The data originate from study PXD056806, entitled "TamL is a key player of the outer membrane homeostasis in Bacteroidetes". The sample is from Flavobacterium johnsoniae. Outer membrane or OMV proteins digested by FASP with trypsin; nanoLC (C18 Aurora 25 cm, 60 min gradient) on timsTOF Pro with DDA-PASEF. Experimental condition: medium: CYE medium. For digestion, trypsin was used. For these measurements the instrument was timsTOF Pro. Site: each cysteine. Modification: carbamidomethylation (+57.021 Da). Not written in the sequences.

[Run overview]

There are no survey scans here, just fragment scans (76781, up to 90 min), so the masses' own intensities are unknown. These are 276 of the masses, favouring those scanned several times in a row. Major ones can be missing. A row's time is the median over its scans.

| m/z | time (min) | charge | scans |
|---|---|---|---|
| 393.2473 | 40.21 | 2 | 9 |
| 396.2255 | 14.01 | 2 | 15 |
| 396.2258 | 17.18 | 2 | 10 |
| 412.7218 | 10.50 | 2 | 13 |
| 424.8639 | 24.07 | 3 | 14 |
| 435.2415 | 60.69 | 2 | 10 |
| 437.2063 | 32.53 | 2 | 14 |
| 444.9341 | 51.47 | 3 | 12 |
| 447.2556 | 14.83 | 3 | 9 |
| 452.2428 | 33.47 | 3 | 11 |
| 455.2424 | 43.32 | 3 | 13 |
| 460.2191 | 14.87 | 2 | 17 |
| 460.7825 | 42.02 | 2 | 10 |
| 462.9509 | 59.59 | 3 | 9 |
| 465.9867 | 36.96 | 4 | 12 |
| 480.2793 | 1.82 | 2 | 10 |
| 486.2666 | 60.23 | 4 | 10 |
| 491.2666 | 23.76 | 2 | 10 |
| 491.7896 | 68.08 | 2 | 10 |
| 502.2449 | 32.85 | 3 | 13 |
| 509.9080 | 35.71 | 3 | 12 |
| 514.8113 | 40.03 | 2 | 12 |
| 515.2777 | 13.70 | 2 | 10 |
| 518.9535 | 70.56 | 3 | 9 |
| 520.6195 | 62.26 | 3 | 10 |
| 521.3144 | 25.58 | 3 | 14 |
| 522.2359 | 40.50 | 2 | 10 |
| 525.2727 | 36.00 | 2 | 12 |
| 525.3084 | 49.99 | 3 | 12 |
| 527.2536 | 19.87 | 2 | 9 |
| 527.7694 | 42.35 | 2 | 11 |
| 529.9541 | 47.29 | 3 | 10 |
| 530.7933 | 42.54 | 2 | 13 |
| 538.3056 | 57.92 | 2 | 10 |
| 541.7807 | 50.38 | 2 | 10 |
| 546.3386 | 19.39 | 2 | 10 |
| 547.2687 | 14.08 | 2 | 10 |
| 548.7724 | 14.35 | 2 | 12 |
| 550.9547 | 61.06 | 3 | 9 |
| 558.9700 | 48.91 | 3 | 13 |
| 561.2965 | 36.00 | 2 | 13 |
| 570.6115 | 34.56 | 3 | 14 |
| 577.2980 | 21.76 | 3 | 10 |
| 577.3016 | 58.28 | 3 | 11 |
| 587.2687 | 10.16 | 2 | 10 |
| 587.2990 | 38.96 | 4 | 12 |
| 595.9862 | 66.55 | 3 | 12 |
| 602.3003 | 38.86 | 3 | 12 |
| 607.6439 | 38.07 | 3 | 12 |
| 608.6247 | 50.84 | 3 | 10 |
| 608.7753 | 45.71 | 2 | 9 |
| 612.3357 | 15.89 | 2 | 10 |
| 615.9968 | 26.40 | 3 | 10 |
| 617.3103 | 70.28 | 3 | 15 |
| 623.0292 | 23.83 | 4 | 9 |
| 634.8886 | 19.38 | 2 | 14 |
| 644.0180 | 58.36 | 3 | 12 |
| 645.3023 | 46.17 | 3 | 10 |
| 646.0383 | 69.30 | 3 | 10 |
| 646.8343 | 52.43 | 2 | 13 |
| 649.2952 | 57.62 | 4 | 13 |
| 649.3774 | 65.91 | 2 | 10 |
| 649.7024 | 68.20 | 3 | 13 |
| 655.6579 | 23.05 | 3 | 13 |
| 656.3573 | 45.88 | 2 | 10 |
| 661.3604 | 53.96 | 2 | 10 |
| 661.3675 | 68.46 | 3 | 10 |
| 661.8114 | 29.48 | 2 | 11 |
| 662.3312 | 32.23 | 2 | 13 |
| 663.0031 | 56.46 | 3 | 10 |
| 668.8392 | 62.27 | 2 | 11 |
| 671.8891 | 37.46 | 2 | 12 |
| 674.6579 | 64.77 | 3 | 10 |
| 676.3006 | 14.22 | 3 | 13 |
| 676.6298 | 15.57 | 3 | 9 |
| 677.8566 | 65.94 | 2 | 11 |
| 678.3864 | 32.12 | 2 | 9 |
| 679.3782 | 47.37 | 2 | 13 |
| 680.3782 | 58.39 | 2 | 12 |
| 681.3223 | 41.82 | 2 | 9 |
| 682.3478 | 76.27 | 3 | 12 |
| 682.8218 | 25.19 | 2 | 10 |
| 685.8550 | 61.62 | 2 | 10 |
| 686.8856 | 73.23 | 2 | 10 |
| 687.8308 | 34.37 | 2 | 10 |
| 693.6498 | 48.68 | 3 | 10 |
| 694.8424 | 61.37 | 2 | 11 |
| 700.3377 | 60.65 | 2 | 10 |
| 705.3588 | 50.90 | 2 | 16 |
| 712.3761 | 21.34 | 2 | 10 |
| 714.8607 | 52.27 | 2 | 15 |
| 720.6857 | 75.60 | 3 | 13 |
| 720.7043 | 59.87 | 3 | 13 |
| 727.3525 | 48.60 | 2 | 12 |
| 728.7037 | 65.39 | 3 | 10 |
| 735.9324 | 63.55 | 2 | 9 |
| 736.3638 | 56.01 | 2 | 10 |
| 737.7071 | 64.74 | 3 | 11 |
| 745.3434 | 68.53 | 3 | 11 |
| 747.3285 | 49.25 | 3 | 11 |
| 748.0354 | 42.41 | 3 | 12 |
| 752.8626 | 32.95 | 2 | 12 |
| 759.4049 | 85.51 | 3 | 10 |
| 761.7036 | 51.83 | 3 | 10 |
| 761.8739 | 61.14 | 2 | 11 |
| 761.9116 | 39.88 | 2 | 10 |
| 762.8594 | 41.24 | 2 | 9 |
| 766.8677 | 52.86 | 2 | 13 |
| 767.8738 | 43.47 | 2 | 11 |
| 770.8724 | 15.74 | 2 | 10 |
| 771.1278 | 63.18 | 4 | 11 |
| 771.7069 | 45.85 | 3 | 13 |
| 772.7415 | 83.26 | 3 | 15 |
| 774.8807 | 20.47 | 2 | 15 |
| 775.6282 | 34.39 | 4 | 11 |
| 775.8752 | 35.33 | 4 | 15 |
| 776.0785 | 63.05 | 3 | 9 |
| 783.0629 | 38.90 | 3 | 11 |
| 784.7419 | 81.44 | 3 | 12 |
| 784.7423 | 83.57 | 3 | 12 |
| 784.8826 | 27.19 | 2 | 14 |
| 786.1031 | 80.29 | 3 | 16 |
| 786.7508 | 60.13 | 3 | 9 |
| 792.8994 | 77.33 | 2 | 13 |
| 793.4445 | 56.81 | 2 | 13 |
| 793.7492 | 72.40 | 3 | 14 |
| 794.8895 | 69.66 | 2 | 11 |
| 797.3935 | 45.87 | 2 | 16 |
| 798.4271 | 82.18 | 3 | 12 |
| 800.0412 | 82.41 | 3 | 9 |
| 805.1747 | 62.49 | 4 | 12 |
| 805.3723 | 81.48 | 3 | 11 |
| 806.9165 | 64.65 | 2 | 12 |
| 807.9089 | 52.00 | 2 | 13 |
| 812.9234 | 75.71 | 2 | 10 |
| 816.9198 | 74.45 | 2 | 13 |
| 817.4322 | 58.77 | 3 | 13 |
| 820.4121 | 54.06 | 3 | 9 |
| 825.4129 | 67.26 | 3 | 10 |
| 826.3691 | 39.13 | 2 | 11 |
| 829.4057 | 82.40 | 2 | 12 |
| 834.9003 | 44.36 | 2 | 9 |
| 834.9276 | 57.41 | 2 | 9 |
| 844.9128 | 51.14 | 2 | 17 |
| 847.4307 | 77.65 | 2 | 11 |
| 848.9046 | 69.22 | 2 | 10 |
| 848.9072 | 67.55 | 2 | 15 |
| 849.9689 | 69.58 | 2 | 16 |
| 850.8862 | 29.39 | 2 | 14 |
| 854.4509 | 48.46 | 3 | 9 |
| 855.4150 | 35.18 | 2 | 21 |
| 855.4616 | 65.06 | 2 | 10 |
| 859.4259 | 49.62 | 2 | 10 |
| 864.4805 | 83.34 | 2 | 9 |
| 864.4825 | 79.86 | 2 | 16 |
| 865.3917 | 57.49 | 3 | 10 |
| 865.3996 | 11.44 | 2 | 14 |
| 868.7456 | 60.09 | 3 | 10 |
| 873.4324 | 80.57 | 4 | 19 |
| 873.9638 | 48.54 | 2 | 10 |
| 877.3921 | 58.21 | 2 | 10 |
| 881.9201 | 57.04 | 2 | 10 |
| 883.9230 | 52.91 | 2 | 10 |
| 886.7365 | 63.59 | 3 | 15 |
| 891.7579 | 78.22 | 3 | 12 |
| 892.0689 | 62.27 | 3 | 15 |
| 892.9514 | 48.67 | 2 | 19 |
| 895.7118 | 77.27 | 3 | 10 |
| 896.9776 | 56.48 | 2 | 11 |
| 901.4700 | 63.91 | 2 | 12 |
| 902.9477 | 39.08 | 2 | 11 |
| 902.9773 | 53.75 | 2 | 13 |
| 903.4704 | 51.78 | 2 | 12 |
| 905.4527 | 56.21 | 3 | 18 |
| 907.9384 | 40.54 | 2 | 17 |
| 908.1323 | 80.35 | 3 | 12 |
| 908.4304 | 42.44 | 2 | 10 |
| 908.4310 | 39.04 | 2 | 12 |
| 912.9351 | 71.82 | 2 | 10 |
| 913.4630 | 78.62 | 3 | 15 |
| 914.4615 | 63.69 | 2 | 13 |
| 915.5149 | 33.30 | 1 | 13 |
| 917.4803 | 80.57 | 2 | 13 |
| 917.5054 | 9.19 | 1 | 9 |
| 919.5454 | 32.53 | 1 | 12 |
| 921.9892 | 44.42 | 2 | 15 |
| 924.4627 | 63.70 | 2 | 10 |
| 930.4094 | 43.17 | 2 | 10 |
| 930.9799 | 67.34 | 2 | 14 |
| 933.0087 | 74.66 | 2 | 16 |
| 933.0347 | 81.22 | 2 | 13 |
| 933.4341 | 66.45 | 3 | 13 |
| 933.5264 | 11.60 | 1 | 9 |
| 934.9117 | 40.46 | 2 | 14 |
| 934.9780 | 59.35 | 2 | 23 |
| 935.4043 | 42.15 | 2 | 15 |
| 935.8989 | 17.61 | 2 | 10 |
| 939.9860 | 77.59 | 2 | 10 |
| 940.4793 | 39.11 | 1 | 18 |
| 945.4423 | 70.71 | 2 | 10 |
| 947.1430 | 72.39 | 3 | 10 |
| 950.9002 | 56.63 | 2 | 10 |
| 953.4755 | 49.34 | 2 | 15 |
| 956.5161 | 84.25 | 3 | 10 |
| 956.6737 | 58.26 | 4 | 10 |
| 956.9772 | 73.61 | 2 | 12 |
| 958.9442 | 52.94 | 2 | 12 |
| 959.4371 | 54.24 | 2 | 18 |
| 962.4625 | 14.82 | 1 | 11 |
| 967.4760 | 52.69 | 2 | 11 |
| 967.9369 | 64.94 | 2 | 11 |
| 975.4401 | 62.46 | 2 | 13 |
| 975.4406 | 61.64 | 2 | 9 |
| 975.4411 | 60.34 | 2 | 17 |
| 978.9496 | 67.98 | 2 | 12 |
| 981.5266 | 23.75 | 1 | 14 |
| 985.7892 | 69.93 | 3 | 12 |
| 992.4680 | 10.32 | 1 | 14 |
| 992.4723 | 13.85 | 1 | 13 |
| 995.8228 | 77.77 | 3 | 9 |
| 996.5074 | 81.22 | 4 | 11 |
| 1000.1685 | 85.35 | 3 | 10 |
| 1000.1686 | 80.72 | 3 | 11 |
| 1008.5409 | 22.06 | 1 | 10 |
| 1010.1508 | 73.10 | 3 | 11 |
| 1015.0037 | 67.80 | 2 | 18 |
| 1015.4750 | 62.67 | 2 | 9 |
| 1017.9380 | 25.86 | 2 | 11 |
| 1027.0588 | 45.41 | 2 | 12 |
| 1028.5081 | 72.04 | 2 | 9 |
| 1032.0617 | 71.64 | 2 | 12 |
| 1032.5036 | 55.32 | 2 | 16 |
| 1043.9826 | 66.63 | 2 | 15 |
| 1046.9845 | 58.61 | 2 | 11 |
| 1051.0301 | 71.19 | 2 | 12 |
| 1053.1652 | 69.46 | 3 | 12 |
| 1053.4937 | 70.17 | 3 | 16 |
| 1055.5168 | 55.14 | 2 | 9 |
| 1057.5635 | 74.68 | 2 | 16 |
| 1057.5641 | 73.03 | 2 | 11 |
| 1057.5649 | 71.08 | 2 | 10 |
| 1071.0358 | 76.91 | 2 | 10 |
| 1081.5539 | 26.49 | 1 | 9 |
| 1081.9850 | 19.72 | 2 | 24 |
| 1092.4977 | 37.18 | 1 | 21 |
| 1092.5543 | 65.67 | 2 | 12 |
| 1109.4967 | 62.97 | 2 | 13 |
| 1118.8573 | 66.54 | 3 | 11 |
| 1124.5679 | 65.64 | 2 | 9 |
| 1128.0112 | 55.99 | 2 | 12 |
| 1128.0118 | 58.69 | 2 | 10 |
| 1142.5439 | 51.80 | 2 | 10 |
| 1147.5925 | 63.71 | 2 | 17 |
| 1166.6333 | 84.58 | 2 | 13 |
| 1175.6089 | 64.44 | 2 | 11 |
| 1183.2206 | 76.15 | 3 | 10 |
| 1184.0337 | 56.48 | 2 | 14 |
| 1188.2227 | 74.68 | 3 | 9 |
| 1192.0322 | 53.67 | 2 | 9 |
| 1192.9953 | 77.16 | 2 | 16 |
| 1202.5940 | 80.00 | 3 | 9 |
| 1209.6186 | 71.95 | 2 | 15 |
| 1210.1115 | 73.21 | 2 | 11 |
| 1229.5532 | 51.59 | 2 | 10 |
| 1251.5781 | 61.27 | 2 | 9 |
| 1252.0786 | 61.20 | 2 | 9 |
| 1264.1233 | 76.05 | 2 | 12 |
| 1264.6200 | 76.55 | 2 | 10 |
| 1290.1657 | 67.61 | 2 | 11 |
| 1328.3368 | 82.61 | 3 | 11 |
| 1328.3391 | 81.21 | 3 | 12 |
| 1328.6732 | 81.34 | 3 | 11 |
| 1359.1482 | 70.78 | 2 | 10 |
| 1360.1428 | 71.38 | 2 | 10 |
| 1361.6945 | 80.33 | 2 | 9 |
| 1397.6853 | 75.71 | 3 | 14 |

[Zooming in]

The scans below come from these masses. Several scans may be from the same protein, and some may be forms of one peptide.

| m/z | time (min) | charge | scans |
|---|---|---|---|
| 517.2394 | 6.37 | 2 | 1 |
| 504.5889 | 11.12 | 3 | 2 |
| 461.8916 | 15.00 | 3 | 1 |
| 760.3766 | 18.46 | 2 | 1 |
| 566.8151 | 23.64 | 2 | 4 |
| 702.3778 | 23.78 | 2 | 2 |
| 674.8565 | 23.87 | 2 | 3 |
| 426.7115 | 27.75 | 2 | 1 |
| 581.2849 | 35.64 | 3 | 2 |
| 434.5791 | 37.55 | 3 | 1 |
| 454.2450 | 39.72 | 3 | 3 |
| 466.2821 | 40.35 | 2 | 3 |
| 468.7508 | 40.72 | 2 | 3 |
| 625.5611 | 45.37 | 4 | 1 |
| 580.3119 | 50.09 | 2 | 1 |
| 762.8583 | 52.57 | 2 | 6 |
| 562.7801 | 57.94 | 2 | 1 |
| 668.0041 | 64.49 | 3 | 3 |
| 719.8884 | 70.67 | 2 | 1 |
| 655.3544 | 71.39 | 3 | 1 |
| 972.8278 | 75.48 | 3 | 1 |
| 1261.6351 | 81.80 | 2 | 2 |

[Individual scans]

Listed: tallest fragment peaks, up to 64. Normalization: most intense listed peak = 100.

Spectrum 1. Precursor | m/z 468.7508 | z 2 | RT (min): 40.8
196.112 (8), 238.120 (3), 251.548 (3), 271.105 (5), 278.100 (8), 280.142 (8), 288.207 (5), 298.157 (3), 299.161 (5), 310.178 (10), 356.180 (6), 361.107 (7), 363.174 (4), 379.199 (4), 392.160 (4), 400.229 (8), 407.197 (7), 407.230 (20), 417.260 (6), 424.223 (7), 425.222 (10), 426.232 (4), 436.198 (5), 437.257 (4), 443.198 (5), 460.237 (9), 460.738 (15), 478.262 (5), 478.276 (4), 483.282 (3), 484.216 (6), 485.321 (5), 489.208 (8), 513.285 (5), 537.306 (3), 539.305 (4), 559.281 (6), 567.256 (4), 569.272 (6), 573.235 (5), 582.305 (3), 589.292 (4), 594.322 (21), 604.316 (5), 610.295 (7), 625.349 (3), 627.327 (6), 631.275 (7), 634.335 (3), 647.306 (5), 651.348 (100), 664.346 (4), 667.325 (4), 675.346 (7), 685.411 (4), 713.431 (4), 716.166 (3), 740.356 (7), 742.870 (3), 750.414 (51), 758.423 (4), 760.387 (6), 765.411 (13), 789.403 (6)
Fragment ions: 310.178 y2 +YK; 424.223 y3 +N; 537.306 y4 +I; 594.322 y5 +G; 651.348 y6 +G; 750.414 y7 +V; 513.285 b5; 627.327 b6 +N; 407.197 y3-NH3; 610.295 b6-NH3; 460.237 precursor-NH3^2
First choice: WVGGINYK
Est. probability: 99%
Source protein: Penicillin-binding protein 1A (mrcA, Q8KRN9)

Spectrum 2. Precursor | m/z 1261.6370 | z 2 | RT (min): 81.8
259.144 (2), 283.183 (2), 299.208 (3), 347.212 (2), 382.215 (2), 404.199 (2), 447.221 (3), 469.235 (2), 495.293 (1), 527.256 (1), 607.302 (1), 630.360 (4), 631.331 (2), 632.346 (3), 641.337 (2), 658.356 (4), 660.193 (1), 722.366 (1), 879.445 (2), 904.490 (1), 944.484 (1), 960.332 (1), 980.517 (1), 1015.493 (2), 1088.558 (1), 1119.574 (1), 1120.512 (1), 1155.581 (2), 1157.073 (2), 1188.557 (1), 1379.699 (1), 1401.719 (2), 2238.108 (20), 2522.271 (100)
Fragment ions: 447.221 y4; 631.331 y6 +AL; 879.445 y8 +TF; 980.517 y9 +T; 2238.108 y20; 1119.574 y20^2; 382.215 b4; 495.293 b5 +L; 658.356 b6 +Y; 1379.699 b13; 607.302 y11-NH3^2; 641.337 b6-NH3; 630.360 a6; 2522.271 precursor
First choice: NVAPLYPFGYGLSYTTFALDNAK
Est. probability: 90%
Source protein: Beta-glucosidase (SAMN05444388_10933, A0A1M5RWC7)

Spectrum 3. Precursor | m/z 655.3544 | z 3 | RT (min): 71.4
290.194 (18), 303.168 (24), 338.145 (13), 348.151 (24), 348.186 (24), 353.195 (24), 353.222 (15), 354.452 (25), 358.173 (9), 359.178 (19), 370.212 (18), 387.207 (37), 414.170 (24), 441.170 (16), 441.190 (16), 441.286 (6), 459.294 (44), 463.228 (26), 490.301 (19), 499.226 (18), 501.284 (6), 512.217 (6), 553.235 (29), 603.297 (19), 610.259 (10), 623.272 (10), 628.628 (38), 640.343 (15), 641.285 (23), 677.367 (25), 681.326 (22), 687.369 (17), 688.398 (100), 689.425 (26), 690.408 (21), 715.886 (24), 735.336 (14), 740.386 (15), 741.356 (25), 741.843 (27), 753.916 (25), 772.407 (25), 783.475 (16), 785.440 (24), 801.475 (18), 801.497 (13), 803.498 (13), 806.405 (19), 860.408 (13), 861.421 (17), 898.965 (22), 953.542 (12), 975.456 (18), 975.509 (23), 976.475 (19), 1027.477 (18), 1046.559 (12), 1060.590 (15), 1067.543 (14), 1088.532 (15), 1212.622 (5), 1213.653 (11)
Fragment ions: 459.294 y4; 688.398 y6 +TQ; 801.475 y7 +L; 1060.590 y10 +AST; 975.509 b11; 783.475 y7-H2O; 387.207 b4-H2O; 772.407 b8-H2O; 358.173 int. TQQ
First choice: AVFSLGTNGGASTLTQQLAK
Est. probability: 90%
Source protein: Penicillin-binding protein 1A (mrcA, Q8KRN9)

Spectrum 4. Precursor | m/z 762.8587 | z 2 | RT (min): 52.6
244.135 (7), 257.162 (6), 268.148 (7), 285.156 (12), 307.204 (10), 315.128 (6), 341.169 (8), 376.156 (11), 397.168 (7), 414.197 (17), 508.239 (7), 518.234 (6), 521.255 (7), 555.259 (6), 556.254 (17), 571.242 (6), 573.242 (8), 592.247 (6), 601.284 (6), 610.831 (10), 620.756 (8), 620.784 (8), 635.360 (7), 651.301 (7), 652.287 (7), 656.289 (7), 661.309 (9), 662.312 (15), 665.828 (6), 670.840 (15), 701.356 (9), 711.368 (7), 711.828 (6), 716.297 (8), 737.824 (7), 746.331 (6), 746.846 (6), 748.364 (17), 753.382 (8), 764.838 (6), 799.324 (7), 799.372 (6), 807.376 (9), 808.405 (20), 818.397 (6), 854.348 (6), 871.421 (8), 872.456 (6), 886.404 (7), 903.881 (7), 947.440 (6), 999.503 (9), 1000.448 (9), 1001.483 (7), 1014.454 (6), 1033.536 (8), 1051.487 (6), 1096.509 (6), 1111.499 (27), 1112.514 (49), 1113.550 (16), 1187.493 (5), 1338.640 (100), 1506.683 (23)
Fragment ions: 521.255 y5; 652.287 y6 +M; 799.372 y7 +F; 886.404 y8 +S; 1014.454 y9 +Q; 1111.499 y10 +P; 556.254 y10^2; 620.784 y11^2 +E; 285.156 b3 +NGI; 414.197 b4 +E; 397.168 b4-NH3; 257.162 a3
First choice: NGIEPQSFMSEGTK
Est. probability: 99%
Source protein: UDP-3-O-acylglucosamine N-acyltransferase (lpxD, A0A1M5SPK6)

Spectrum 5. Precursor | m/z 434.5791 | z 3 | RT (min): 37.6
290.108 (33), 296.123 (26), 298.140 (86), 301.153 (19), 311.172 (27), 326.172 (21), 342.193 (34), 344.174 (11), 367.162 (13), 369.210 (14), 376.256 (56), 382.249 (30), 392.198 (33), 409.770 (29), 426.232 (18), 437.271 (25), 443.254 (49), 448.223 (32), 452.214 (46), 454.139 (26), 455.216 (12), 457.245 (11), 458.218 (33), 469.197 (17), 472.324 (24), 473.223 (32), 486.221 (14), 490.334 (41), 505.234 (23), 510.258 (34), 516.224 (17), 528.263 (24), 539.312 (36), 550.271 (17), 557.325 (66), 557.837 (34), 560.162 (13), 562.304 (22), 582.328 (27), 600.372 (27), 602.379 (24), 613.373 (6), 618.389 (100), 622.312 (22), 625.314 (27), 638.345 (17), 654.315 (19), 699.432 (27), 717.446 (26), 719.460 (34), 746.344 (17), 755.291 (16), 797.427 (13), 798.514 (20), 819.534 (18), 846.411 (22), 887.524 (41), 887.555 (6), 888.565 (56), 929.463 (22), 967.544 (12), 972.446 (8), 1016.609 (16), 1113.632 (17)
Fragment ions: 376.256 y3 +TKK; 618.389 y5 +EL; 717.446 y6 +V; 887.555 y8 +AV; 1016.609 y9 +E; 1113.632 y10 +P; 557.325 y10^2; 486.221 b5; 600.372 y5-H2O; 699.432 y6-H2O; 798.514 y7-H2O; 298.140 int. PEA
First choice: TSPEAVVELTKK
Est. probability: 90%
Source protein: Penicillin-binding protein 1A (mrcA, Q8KRN9)

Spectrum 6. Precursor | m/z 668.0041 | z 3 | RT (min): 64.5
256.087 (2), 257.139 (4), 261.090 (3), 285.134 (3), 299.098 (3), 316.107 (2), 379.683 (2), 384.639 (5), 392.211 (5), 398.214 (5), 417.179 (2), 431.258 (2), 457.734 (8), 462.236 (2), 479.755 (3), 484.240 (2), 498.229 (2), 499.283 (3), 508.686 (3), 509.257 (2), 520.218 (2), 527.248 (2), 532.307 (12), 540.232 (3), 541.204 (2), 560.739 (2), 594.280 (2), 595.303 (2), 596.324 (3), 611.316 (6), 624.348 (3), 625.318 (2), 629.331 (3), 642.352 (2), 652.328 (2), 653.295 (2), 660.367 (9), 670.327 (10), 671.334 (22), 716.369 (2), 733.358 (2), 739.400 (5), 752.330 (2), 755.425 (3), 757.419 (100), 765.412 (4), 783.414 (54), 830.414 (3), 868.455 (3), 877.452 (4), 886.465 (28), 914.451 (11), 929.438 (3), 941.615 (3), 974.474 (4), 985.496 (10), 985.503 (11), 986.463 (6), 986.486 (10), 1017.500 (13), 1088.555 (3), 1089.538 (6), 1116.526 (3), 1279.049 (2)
Fragment ions: 431.258 y4; 532.307 y5 +T; 660.367 y6 +Q; 757.419 y7 +P; 886.465 y8 +E; 1017.500 y9 +M; 509.257 y9^2; 1088.555 y10 +A; 285.134 b2 +HF; 398.214 b3 +L; 670.327 b6 +QSG; 783.414 b7 +L; 392.211 b7^2; 914.451 b8 +M; 457.734 b8^2; 985.496 b9 +A; 1116.526 b10 +M; 642.352 y6-H2O; 739.400 y7-H2O; 868.455 y8-H2O; 595.303 b5-H2O; 652.328 b6-H2O; 653.295 b6-NH3; 765.412 b7-H2O; 484.240 b9-H2O^2; 257.139 a2; 261.090 int. ME; 498.229 int. PQTGN; 611.316 int. PQTGNI
First choice: HFLQSGLMAMEPQTGNIK
Est. probability: 99%
Source protein: Penicillin-binding protein 1A (mrcA, Q8KRN9)

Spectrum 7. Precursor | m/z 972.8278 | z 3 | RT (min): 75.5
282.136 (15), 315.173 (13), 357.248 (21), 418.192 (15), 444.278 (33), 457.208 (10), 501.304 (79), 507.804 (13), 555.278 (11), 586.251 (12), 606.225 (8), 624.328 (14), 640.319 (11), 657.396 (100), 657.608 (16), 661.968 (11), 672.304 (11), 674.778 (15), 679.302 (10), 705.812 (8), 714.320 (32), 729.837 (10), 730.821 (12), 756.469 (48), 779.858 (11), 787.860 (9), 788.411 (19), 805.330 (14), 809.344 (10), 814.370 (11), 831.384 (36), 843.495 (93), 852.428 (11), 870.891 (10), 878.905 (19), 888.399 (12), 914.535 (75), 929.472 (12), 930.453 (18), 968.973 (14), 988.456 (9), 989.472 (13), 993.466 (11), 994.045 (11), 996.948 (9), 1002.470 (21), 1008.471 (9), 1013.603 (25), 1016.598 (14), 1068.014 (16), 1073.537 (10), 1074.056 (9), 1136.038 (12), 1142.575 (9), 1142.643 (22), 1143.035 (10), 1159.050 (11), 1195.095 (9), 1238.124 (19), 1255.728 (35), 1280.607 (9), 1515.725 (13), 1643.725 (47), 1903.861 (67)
Fragment ions: 357.248 y3 +PLK; 444.278 y4 +S; 501.304 y5 +G; 657.396 y7 +GV; 756.469 y8 +V; 843.495 y9 +S; 914.535 y10 +A; 1013.603 y11 +V; 1142.643 y12 +E; 1255.728 y13 +L; 1074.056 y20^2; 714.320 b12^2; 787.860 b13^2 +F; 831.384 b14^2 +S; 1903.861 b16 +LE; 1159.050 b21^2; 1280.607 b24^2 +VGS; 705.812 b12-NH3^2; 1643.725 b14-H2O; 878.905 b15-H2O^2; 993.466 b17-NH3^2; 457.208 int. NNLD
First choice: AIENNLDREEQDFSLEVASVGVGSPLK
Est. probability: 99%
Source protein: Ribosome maturation factor RimP (rimP, A5FJF7)

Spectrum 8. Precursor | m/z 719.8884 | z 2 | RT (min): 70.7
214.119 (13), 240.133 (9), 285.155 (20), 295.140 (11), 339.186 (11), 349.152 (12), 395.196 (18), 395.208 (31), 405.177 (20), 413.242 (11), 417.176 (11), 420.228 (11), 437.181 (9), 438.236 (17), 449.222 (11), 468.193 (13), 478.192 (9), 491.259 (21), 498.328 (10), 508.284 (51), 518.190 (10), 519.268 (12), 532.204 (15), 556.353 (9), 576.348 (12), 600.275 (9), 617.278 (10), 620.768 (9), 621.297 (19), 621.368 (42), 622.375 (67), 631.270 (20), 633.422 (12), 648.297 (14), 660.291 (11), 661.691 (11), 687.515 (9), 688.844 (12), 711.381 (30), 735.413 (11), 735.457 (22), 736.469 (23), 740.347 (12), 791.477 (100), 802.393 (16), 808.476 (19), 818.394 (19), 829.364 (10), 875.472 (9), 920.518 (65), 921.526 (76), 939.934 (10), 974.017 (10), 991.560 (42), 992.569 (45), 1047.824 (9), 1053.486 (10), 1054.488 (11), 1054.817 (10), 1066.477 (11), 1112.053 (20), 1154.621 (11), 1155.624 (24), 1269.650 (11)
Fragment ions: 395.208 y3 +GYR; 508.284 y4 +I; 621.368 y5 +L; 791.477 y7 +GI; 920.518 y8 +E; 991.560 y9 +A; 1154.621 y10 +Y; 285.155 b3 +AVN; 648.297 b6 +YAE; 818.394 b8 +GI; 491.259 y4-NH3; 631.270 b6-NH3; 711.381 precursor-NH3^2; 349.152 int. NYA; 478.192 int. NYAE; 921.526 y8 isotope; 992.569 y9 isotope
First choice: AVNYAEGILIGYR
Est. probability: 99%
Source protein: Beta-glucosidase (SAMN05444388_10933, A0A1M5RWC7)

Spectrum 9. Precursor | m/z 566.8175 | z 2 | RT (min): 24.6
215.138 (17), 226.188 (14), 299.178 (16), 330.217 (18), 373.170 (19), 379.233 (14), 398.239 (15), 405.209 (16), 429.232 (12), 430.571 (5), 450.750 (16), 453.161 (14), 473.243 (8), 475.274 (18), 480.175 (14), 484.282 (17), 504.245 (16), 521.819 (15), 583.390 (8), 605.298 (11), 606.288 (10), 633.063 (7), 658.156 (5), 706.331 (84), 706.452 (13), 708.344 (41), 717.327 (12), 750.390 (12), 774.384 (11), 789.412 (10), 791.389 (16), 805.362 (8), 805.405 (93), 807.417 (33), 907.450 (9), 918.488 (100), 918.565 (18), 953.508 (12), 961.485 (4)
Fragment ions: 504.245 y4; 605.298 y5 +T; 706.331 y6 +T; 805.405 y7 +V; 918.488 y8 +I; 215.138 b2 +TL; 373.170 y3-NH3; 450.750 y8-H2O^2
First choice: TLIVTTNNEK
Est. probability: 99%
Source protein: Ribosome maturation factor RimP (rimP, A5FJF7)

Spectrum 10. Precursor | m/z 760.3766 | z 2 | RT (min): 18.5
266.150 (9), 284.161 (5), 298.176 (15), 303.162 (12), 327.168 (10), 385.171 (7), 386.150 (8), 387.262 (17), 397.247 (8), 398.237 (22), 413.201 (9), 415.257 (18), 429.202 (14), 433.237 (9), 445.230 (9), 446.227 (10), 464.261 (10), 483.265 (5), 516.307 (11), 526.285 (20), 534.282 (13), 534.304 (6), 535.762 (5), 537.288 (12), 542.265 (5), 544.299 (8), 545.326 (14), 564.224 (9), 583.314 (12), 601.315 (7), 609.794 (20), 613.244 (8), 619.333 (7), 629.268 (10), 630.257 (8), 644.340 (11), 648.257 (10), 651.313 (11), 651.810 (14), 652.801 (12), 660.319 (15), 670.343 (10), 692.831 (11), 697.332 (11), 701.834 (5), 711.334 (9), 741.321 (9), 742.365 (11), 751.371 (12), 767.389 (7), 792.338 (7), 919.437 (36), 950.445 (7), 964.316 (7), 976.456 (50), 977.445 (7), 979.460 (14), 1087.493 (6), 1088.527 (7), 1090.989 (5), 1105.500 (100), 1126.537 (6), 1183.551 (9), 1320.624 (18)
Fragment ions: 433.237 y5; 534.282 y6 +T; 919.437 y9 +CPQ; 976.456 y10 +G; 1105.500 y11 +E; 609.794 y12^2 +I; 660.319 y13^2 +T; 415.257 b4; 544.299 b5 +E; 601.315 b6 +G; 1087.493 b10; 644.340 y7-H2O; 742.365 y8-NH3; 651.313 y13-H2O^2; 651.810 y13-NH3^2; 701.834 y14-H2O^2; 284.161 b3-H2O; 397.247 b4-H2O; 526.285 b5-H2O; 583.314 b6-H2O; 1126.537 b11-H2O; 1183.551 b12-H2O; 387.262 a4; 516.307 a5; 751.371 precursor-H2O^2; 327.168 int. PQT; 386.150 int. CPQ; 445.230 int. TTIE
First choice: VTTIEGCPQTGGTAK
Est. probability: 95%
Source protein: O-methyltransferase-like protein (Fjoh_4998, A5F9X0)

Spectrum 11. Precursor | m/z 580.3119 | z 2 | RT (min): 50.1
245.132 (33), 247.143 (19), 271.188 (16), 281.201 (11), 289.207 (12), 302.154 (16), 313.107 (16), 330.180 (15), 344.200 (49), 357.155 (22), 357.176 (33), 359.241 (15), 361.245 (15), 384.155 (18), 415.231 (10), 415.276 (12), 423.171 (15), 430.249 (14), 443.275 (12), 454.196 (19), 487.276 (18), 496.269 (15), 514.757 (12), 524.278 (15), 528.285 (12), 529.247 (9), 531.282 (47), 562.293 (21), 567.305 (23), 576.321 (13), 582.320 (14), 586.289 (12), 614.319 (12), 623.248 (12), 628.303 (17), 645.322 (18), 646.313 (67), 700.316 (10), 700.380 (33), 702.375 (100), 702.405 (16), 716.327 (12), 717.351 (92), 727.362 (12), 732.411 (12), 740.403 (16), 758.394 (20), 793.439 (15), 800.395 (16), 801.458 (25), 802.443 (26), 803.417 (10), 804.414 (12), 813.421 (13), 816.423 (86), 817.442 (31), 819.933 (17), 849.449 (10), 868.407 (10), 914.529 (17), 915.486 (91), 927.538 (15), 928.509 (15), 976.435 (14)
Fragment ions: 359.241 y3 +IAR; 531.282 y5 +GD; 646.313 y6 +D; 717.351 y7 +A; 816.423 y8 +V; 915.486 y9 +V; 245.132 b2 +MI; 344.200 b3 +V; 443.275 b4 +V; 628.303 y6-H2O; 700.316 y7-NH3; 415.276 a4; 357.176 int. GDIA
First choice: MIVVADGDIAR
Est. probability: 99%
Source protein: Gliding motility protein GldG (gldG, Q93LN0)

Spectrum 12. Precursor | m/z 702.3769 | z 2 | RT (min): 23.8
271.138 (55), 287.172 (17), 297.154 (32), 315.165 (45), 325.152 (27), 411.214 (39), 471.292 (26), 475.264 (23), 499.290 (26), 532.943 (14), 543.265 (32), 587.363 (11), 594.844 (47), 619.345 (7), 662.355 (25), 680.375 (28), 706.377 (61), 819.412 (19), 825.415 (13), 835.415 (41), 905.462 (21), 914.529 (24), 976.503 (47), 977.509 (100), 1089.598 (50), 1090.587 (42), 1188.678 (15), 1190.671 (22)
Fragment ions: 619.345 y7; 706.377 y8 +S; 905.462 y10 +AQ; 976.503 y11 +A; 1089.598 y12 +I; 1188.678 y13 +V; 594.844 y13^2; 315.165 b3 +NTV; 499.290 b5 +IA; 297.154 b3-H2O; 680.375 b7-H2O; 825.415 b9-NH3; 287.172 a3; 471.292 a5
First choice: NTVIAAQSGVAGSTK
Est. probability: 90%
Source protein: UDP-3-O-acylglucosamine N-acyltransferase (lpxD, A0A1M5SPK6)

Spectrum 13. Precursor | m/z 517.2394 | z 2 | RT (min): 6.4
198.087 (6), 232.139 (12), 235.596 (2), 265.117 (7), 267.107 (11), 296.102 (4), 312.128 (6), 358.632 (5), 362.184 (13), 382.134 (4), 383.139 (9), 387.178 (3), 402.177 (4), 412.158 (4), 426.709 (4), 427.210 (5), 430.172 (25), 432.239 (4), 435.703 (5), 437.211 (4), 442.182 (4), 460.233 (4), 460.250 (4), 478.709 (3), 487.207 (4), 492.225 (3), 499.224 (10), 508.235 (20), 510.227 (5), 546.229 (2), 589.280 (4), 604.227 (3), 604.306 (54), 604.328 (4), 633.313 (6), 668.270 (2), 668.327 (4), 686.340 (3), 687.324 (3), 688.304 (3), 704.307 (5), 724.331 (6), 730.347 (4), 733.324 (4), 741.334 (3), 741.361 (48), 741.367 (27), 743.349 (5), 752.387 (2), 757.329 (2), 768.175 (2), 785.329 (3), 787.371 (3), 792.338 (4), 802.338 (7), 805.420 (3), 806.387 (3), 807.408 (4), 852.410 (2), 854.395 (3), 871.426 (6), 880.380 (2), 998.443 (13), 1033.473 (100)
Fragment ions: 232.139 y2 +GR; 460.250 y4 +ID; 604.306 y6 +SG; 741.367 y7 +H; 435.703 y8^2 +E; 430.172 b3 +YEH; 802.338 b7; 724.331 y7-NH3; 362.184 y7-H2O^2; 852.410 y8-H2O; 426.709 y8-H2O^2; 412.158 b3-H2O; 265.117 a2; 402.177 a3; 508.235 precursor-H2O^2; 1033.473 precursor
First choice: YEHSGIDGR
Est. probability: 98%
Source protein: Penicillin-binding protein 1A (mrcA, Q8KRN9)

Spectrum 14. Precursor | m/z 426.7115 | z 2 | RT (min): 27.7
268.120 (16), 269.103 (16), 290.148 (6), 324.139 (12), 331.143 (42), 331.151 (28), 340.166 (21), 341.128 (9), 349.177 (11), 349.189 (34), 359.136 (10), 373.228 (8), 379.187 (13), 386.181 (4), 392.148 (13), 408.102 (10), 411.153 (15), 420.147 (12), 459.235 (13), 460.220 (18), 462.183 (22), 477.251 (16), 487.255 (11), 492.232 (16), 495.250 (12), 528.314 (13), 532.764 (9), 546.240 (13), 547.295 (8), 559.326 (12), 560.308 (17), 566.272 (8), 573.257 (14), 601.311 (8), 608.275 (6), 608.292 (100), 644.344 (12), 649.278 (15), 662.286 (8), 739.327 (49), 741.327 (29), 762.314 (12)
Fragment ions: 349.189 y3 +AMK; 477.251 y4 +Q; 608.292 y5 +M; 739.327 y6 +M; 459.235 y4-H2O; 460.220 y4-NH3; 331.143 int. MQA; 462.183 int. MMQA
First choice: IMMQAMK
Est. probability: 85%
Source protein: Penicillin-binding protein 1A (mrcA, Q8KRN9)

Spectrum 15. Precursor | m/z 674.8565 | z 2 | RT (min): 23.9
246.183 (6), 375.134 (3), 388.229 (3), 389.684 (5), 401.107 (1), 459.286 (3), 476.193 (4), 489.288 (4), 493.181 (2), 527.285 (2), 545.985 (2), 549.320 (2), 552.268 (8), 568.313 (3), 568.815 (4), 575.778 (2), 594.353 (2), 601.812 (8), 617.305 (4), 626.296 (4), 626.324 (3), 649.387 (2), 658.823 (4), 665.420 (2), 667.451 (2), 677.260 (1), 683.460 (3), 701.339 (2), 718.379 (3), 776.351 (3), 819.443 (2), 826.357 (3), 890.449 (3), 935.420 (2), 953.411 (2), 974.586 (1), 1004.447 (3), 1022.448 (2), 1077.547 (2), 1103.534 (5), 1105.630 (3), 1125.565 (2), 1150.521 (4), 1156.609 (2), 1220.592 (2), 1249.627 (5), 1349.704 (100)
Fragment ions: 246.183 y2 +VK; 683.460 y6; 974.586 y8 +YQ; 1249.627 y10 +DC; 375.134 b3 +VDC; 1103.534 b9; 552.268 b9^2; 601.812 b10^2 +V
First choice: VDCYQRPAIVK
Est. probability: 98%
Source protein: Penicillin-binding protein 1A (mrcA, Q8KRN9)

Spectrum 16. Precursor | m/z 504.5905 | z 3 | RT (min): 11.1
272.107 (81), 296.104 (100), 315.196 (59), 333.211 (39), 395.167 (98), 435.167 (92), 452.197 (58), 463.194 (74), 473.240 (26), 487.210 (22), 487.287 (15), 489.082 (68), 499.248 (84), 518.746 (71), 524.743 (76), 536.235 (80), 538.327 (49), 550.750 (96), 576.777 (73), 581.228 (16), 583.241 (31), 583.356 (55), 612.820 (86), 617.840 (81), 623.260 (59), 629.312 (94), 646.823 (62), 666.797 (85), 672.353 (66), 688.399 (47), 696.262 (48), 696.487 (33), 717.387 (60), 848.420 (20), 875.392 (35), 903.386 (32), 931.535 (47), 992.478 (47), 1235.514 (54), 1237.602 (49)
Fragment ions: 333.211 y3 +VSK; 688.399 y6 +NLQ; 931.535 y8 +DK; 452.197 b3 +KCY; 581.228 b4 +E; 696.262 b5 +D; 272.107 b2-NH3; 435.167 b3-NH3
First choice: KCYEDKNLQVSK
Est. probability: 90%
Source protein: Penicillin-binding protein 1A (mrcA, Q8KRN9)

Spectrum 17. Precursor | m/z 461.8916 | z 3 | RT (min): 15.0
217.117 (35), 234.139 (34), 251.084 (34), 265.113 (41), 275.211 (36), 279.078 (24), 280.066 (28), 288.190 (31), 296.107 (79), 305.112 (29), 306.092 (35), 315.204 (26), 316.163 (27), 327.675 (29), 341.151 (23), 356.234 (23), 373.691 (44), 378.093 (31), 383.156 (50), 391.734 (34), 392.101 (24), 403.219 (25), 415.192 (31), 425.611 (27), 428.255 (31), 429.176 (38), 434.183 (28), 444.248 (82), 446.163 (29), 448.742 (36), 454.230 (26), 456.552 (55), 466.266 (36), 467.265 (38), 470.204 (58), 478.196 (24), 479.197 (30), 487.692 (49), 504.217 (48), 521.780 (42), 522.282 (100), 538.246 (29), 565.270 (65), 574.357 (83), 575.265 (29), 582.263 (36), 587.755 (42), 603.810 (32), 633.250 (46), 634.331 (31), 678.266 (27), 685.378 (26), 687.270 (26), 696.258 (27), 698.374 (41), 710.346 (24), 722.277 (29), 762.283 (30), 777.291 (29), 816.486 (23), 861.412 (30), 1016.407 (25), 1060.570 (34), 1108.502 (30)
Fragment ions: 574.357 y5; 816.486 y7 +KN; 466.266 y8^2 +D; 1060.570 y9 +E; 696.258 b5; 217.117 y2-NH3; 315.204 y3-H2O; 444.248 y4-NH3; 521.780 y9-H2O^2; 522.282 y9-NH3^2; 603.810 y10-NH3^2; 306.092 b2-H2O; 678.266 b5-H2O; 296.107 a2
First choice: CYEDKNLQVSK
Est. probability: 99%
Source protein: Penicillin-binding protein 1A (mrcA, Q8KRN9)

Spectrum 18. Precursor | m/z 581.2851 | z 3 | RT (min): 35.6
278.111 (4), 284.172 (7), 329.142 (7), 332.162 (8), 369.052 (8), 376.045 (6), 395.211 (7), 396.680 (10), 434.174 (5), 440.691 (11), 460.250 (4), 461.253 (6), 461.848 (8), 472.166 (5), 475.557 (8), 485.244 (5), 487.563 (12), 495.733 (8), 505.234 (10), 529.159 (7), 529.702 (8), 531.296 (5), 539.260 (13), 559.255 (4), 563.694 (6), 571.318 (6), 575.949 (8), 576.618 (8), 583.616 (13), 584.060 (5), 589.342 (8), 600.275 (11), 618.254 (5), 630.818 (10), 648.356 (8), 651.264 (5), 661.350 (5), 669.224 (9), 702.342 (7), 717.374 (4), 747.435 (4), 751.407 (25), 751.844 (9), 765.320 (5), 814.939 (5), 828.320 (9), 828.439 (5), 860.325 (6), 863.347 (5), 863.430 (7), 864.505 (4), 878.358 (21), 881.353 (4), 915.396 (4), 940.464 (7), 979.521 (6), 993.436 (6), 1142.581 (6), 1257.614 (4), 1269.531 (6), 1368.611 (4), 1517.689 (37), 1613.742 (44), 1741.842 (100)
Fragment ions: 460.250 y4; 751.407 y6 +YK; 864.505 y7 +I; 979.521 y8 +D; 1142.581 y9 +Y; 1257.614 y10 +D; 1613.742 y14; 485.244 b5; 878.358 b8 +DYD; 571.318 y5-NH3; 1741.842 precursor; 472.166 int. PDGSD
First choice: KPDGSDYDIYKDGLR
Est. probability: 99%
Source protein: Penicillin-binding protein 1A (mrcA, Q8KRN9)

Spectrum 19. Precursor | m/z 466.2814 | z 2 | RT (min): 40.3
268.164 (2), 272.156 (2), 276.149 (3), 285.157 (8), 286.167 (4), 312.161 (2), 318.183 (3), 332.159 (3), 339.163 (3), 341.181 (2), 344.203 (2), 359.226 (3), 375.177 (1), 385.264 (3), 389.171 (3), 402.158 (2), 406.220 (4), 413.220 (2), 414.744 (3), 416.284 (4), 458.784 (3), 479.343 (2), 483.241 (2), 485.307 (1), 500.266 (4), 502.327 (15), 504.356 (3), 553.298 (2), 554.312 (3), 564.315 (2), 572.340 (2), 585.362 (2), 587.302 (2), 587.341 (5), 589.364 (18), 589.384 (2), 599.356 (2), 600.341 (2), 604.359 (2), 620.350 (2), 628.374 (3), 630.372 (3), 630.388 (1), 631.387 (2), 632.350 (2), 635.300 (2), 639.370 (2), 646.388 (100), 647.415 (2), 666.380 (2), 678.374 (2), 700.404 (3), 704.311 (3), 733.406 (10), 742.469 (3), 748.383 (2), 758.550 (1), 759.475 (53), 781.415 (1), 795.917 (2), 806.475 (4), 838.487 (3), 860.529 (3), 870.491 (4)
Fragment ions: 502.327 y4; 589.364 y5 +S; 646.388 y6 +G; 759.475 y7 +L; 860.529 y8 +T; 485.307 y4-NH3; 572.340 y5-NH3; 628.374 y6-H2O; 268.164 b3-H2O
First choice: ATLGSTIIR
Est. probability: 99%
Source protein: UDP-3-O-acylglucosamine N-acyltransferase (lpxD, A0A1M5SPK6)

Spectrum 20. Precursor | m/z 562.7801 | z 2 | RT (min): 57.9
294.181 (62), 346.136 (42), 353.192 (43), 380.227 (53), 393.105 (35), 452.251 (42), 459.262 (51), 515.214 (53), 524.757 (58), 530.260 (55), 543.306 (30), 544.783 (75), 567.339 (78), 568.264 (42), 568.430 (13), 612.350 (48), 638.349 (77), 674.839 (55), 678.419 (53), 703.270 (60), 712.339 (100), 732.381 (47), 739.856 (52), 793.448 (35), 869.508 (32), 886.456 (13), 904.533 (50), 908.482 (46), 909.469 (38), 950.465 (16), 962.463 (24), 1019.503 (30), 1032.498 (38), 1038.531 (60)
Fragment ions: 294.181 y2 +FK; 452.251 y4 +AS; 678.419 y6 +II; 793.448 y7 +D; 908.482 y8 +D; 1019.503 y9-H2O
First choice: SEDDIIASFK
Est. probability: 99%
Source protein: Penicillin-binding protein 1A (mrcA, Q8KRN9)

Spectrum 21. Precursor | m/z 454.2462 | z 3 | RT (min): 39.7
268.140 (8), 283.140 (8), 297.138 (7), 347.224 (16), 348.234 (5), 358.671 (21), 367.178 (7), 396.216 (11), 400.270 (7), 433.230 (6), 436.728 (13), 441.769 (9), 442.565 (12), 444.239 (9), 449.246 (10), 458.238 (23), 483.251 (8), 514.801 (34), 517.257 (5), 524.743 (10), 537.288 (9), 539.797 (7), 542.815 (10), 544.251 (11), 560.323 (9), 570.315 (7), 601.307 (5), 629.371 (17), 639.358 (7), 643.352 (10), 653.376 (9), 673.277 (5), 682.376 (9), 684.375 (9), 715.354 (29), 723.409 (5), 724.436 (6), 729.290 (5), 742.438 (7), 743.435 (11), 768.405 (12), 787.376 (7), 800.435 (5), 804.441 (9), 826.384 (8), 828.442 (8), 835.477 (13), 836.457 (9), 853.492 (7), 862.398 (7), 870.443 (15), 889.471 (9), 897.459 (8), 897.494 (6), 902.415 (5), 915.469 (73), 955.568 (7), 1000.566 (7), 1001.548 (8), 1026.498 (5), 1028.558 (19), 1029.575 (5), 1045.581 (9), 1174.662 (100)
Fragment ions: 347.224 y3 +SIK; 742.438 y7; 1174.662 y10 +FER; 358.671 b6^2; 787.376 b7 +A; 724.436 y7-H2O; 643.352 y11-H2O^2; 283.140 int. PAN
First choice: GEFERPANLSIK
Est. probability: 90%
Source protein: Penicillin-binding protein 1A (mrcA, Q8KRN9)

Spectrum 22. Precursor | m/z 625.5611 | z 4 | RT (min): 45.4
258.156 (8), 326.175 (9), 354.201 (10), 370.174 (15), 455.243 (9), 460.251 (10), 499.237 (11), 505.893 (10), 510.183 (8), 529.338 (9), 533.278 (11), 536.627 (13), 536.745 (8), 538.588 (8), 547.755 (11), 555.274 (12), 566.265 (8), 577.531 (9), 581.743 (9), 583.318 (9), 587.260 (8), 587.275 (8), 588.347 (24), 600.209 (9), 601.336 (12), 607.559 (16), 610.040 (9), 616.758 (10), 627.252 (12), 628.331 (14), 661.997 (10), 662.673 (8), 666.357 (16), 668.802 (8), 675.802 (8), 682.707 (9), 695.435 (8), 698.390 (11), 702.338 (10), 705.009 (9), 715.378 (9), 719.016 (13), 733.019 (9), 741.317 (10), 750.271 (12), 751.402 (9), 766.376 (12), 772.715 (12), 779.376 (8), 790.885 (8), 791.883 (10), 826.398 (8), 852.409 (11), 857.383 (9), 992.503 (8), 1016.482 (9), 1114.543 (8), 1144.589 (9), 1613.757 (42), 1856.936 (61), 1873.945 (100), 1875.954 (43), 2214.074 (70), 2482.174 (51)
Compared with scan 18, the neutral mass is about 757.38 Da heavier. Recurring here: that scan's y4, y6 and y14.
Fragment ions: 460.251 y4; 588.347 y5 +K; 751.402 y6 +Y; 1613.757 y14; 538.588 y14^3; 992.503 y17^2 +NKK; 661.997 y17^3; 705.009 y18^3 +E; 2214.074 y19 +T; 719.016 b18^3; 258.156 a2
First choice: WVTENKKPDGSDYDIYKDGLR
Est. probability: 90%
Source protein: Penicillin-binding protein 1A (mrcA, Q8KRN9)

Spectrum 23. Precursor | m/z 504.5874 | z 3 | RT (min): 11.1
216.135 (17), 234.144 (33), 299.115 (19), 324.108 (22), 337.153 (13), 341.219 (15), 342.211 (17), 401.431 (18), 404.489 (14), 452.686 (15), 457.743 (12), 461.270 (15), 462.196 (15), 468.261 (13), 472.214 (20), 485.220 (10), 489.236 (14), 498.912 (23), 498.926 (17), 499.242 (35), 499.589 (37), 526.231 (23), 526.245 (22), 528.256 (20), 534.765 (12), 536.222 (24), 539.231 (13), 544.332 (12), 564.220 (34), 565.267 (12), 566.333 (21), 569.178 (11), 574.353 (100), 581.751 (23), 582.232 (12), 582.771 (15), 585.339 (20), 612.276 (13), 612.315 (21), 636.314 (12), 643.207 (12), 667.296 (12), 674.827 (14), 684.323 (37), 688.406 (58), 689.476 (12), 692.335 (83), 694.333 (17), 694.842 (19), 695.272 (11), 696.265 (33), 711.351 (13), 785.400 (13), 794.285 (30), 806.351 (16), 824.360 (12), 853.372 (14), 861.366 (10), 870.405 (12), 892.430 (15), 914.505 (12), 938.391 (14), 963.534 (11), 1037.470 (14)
Fragment ions: 234.144 y2 +SK; 461.270 y4 +QV; 574.353 y5 +L; 688.406 y6 +N; 612.315 y10^2; 692.335 y11^2 +C; 696.265 b5; 824.360 b6 +K; 938.391 b7 +N; 526.245 b8^2 +L; 216.135 y2-H2O; 457.743 y8-NH3^2; 806.351 b6-H2O; 498.912 precursor-NH3^3; 341.219 int. LQV; 499.242 precursor-NH3^3 isotope
First choice: KCYEDKNLQVSK
Est. probability: 99%
Source protein: Penicillin-binding protein 1A (mrcA, Q8KRN9)

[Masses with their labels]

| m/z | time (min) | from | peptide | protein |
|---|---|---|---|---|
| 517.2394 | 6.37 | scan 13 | YEHSGIDGR | mrcA |
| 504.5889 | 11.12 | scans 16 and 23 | KCYEDKNLQVSK | mrcA |
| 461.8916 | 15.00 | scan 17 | CYEDKNLQVSK | mrcA |
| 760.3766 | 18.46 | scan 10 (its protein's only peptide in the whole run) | VTTIEGCPQTGGTAK | O-methyltransferase-like protein (A5F9X0) (rests on one peptide) |
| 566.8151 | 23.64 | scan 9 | TLIVTTNNEK | rimP |
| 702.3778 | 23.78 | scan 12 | NTVIAAQSGVAGSTK | lpxD |
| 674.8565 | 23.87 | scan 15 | VDCYQRPAIVK | mrcA |
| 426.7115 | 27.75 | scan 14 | IMMQAMK | mrcA |
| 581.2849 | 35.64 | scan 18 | KPDGSDYDIYKDGLR | mrcA |
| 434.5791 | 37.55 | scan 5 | TSPEAVVELTKK | mrcA |
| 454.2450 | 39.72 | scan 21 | GEFERPANLSIK | mrcA |
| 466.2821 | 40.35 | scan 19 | ATLGSTIIR | lpxD |
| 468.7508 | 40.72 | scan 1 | WVGGINYK | mrcA |
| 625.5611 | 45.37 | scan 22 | WVTENKKPDGSDYDIYKDGLR | mrcA |
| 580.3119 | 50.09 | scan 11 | MIVVADGDIAR | gldG |
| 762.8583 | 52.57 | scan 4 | NGIEPQSFMSEGTK | lpxD |
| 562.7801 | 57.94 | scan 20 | SEDDIIASFK | mrcA |
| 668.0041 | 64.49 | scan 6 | HFLQSGLMAMEPQTGNIK | mrcA |
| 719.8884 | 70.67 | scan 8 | AVNYAEGILIGYR | Beta-glucosidase (A0A1M5RWC7) |
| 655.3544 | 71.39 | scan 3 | AVFSLGTNGGASTLTQQLAK | mrcA |
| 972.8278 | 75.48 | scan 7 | AIENNLDREEQDFSLEVASVGVGSPLK | rimP |
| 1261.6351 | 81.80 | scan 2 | NVAPLYPFGYGLSYTTFALDNAK | Beta-glucosidase (A0A1M5RWC7) |

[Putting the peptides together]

- Scans 1, 3, 5, 6, 13, 14, 15, 16, 17, 18, 20, 21, 22 and 23: 13 peptides of Penicillin-binding protein 1A (mrcA, Q8KRN9). These scans cover residues 106-114, 119-138, 292-312, 363-369, 383-392, 421-438, 440-447, 537-548 and 720-754 of its 768 residues.
- Scans 2 and 8: 2 peptides of Beta-glucosidase (SAMN05444388_10933, A0A1M5RWC7). These scans cover residues 595-607 and 613-635 of its 745 residues.
- Scans 4, 12 and 19: 3 peptides of UDP-3-O-acylglucosamine N-acyltransferase (lpxD, A0A1M5SPK6). These scans cover residues 99-112, 220-228 and 248-262 of its 347 residues.
- Scans 7 and 9: 2 peptides of Ribosome maturation factor RimP (rimP, A5FJF7). These scans cover residues 55-81 and 93-102 of its 154 residues.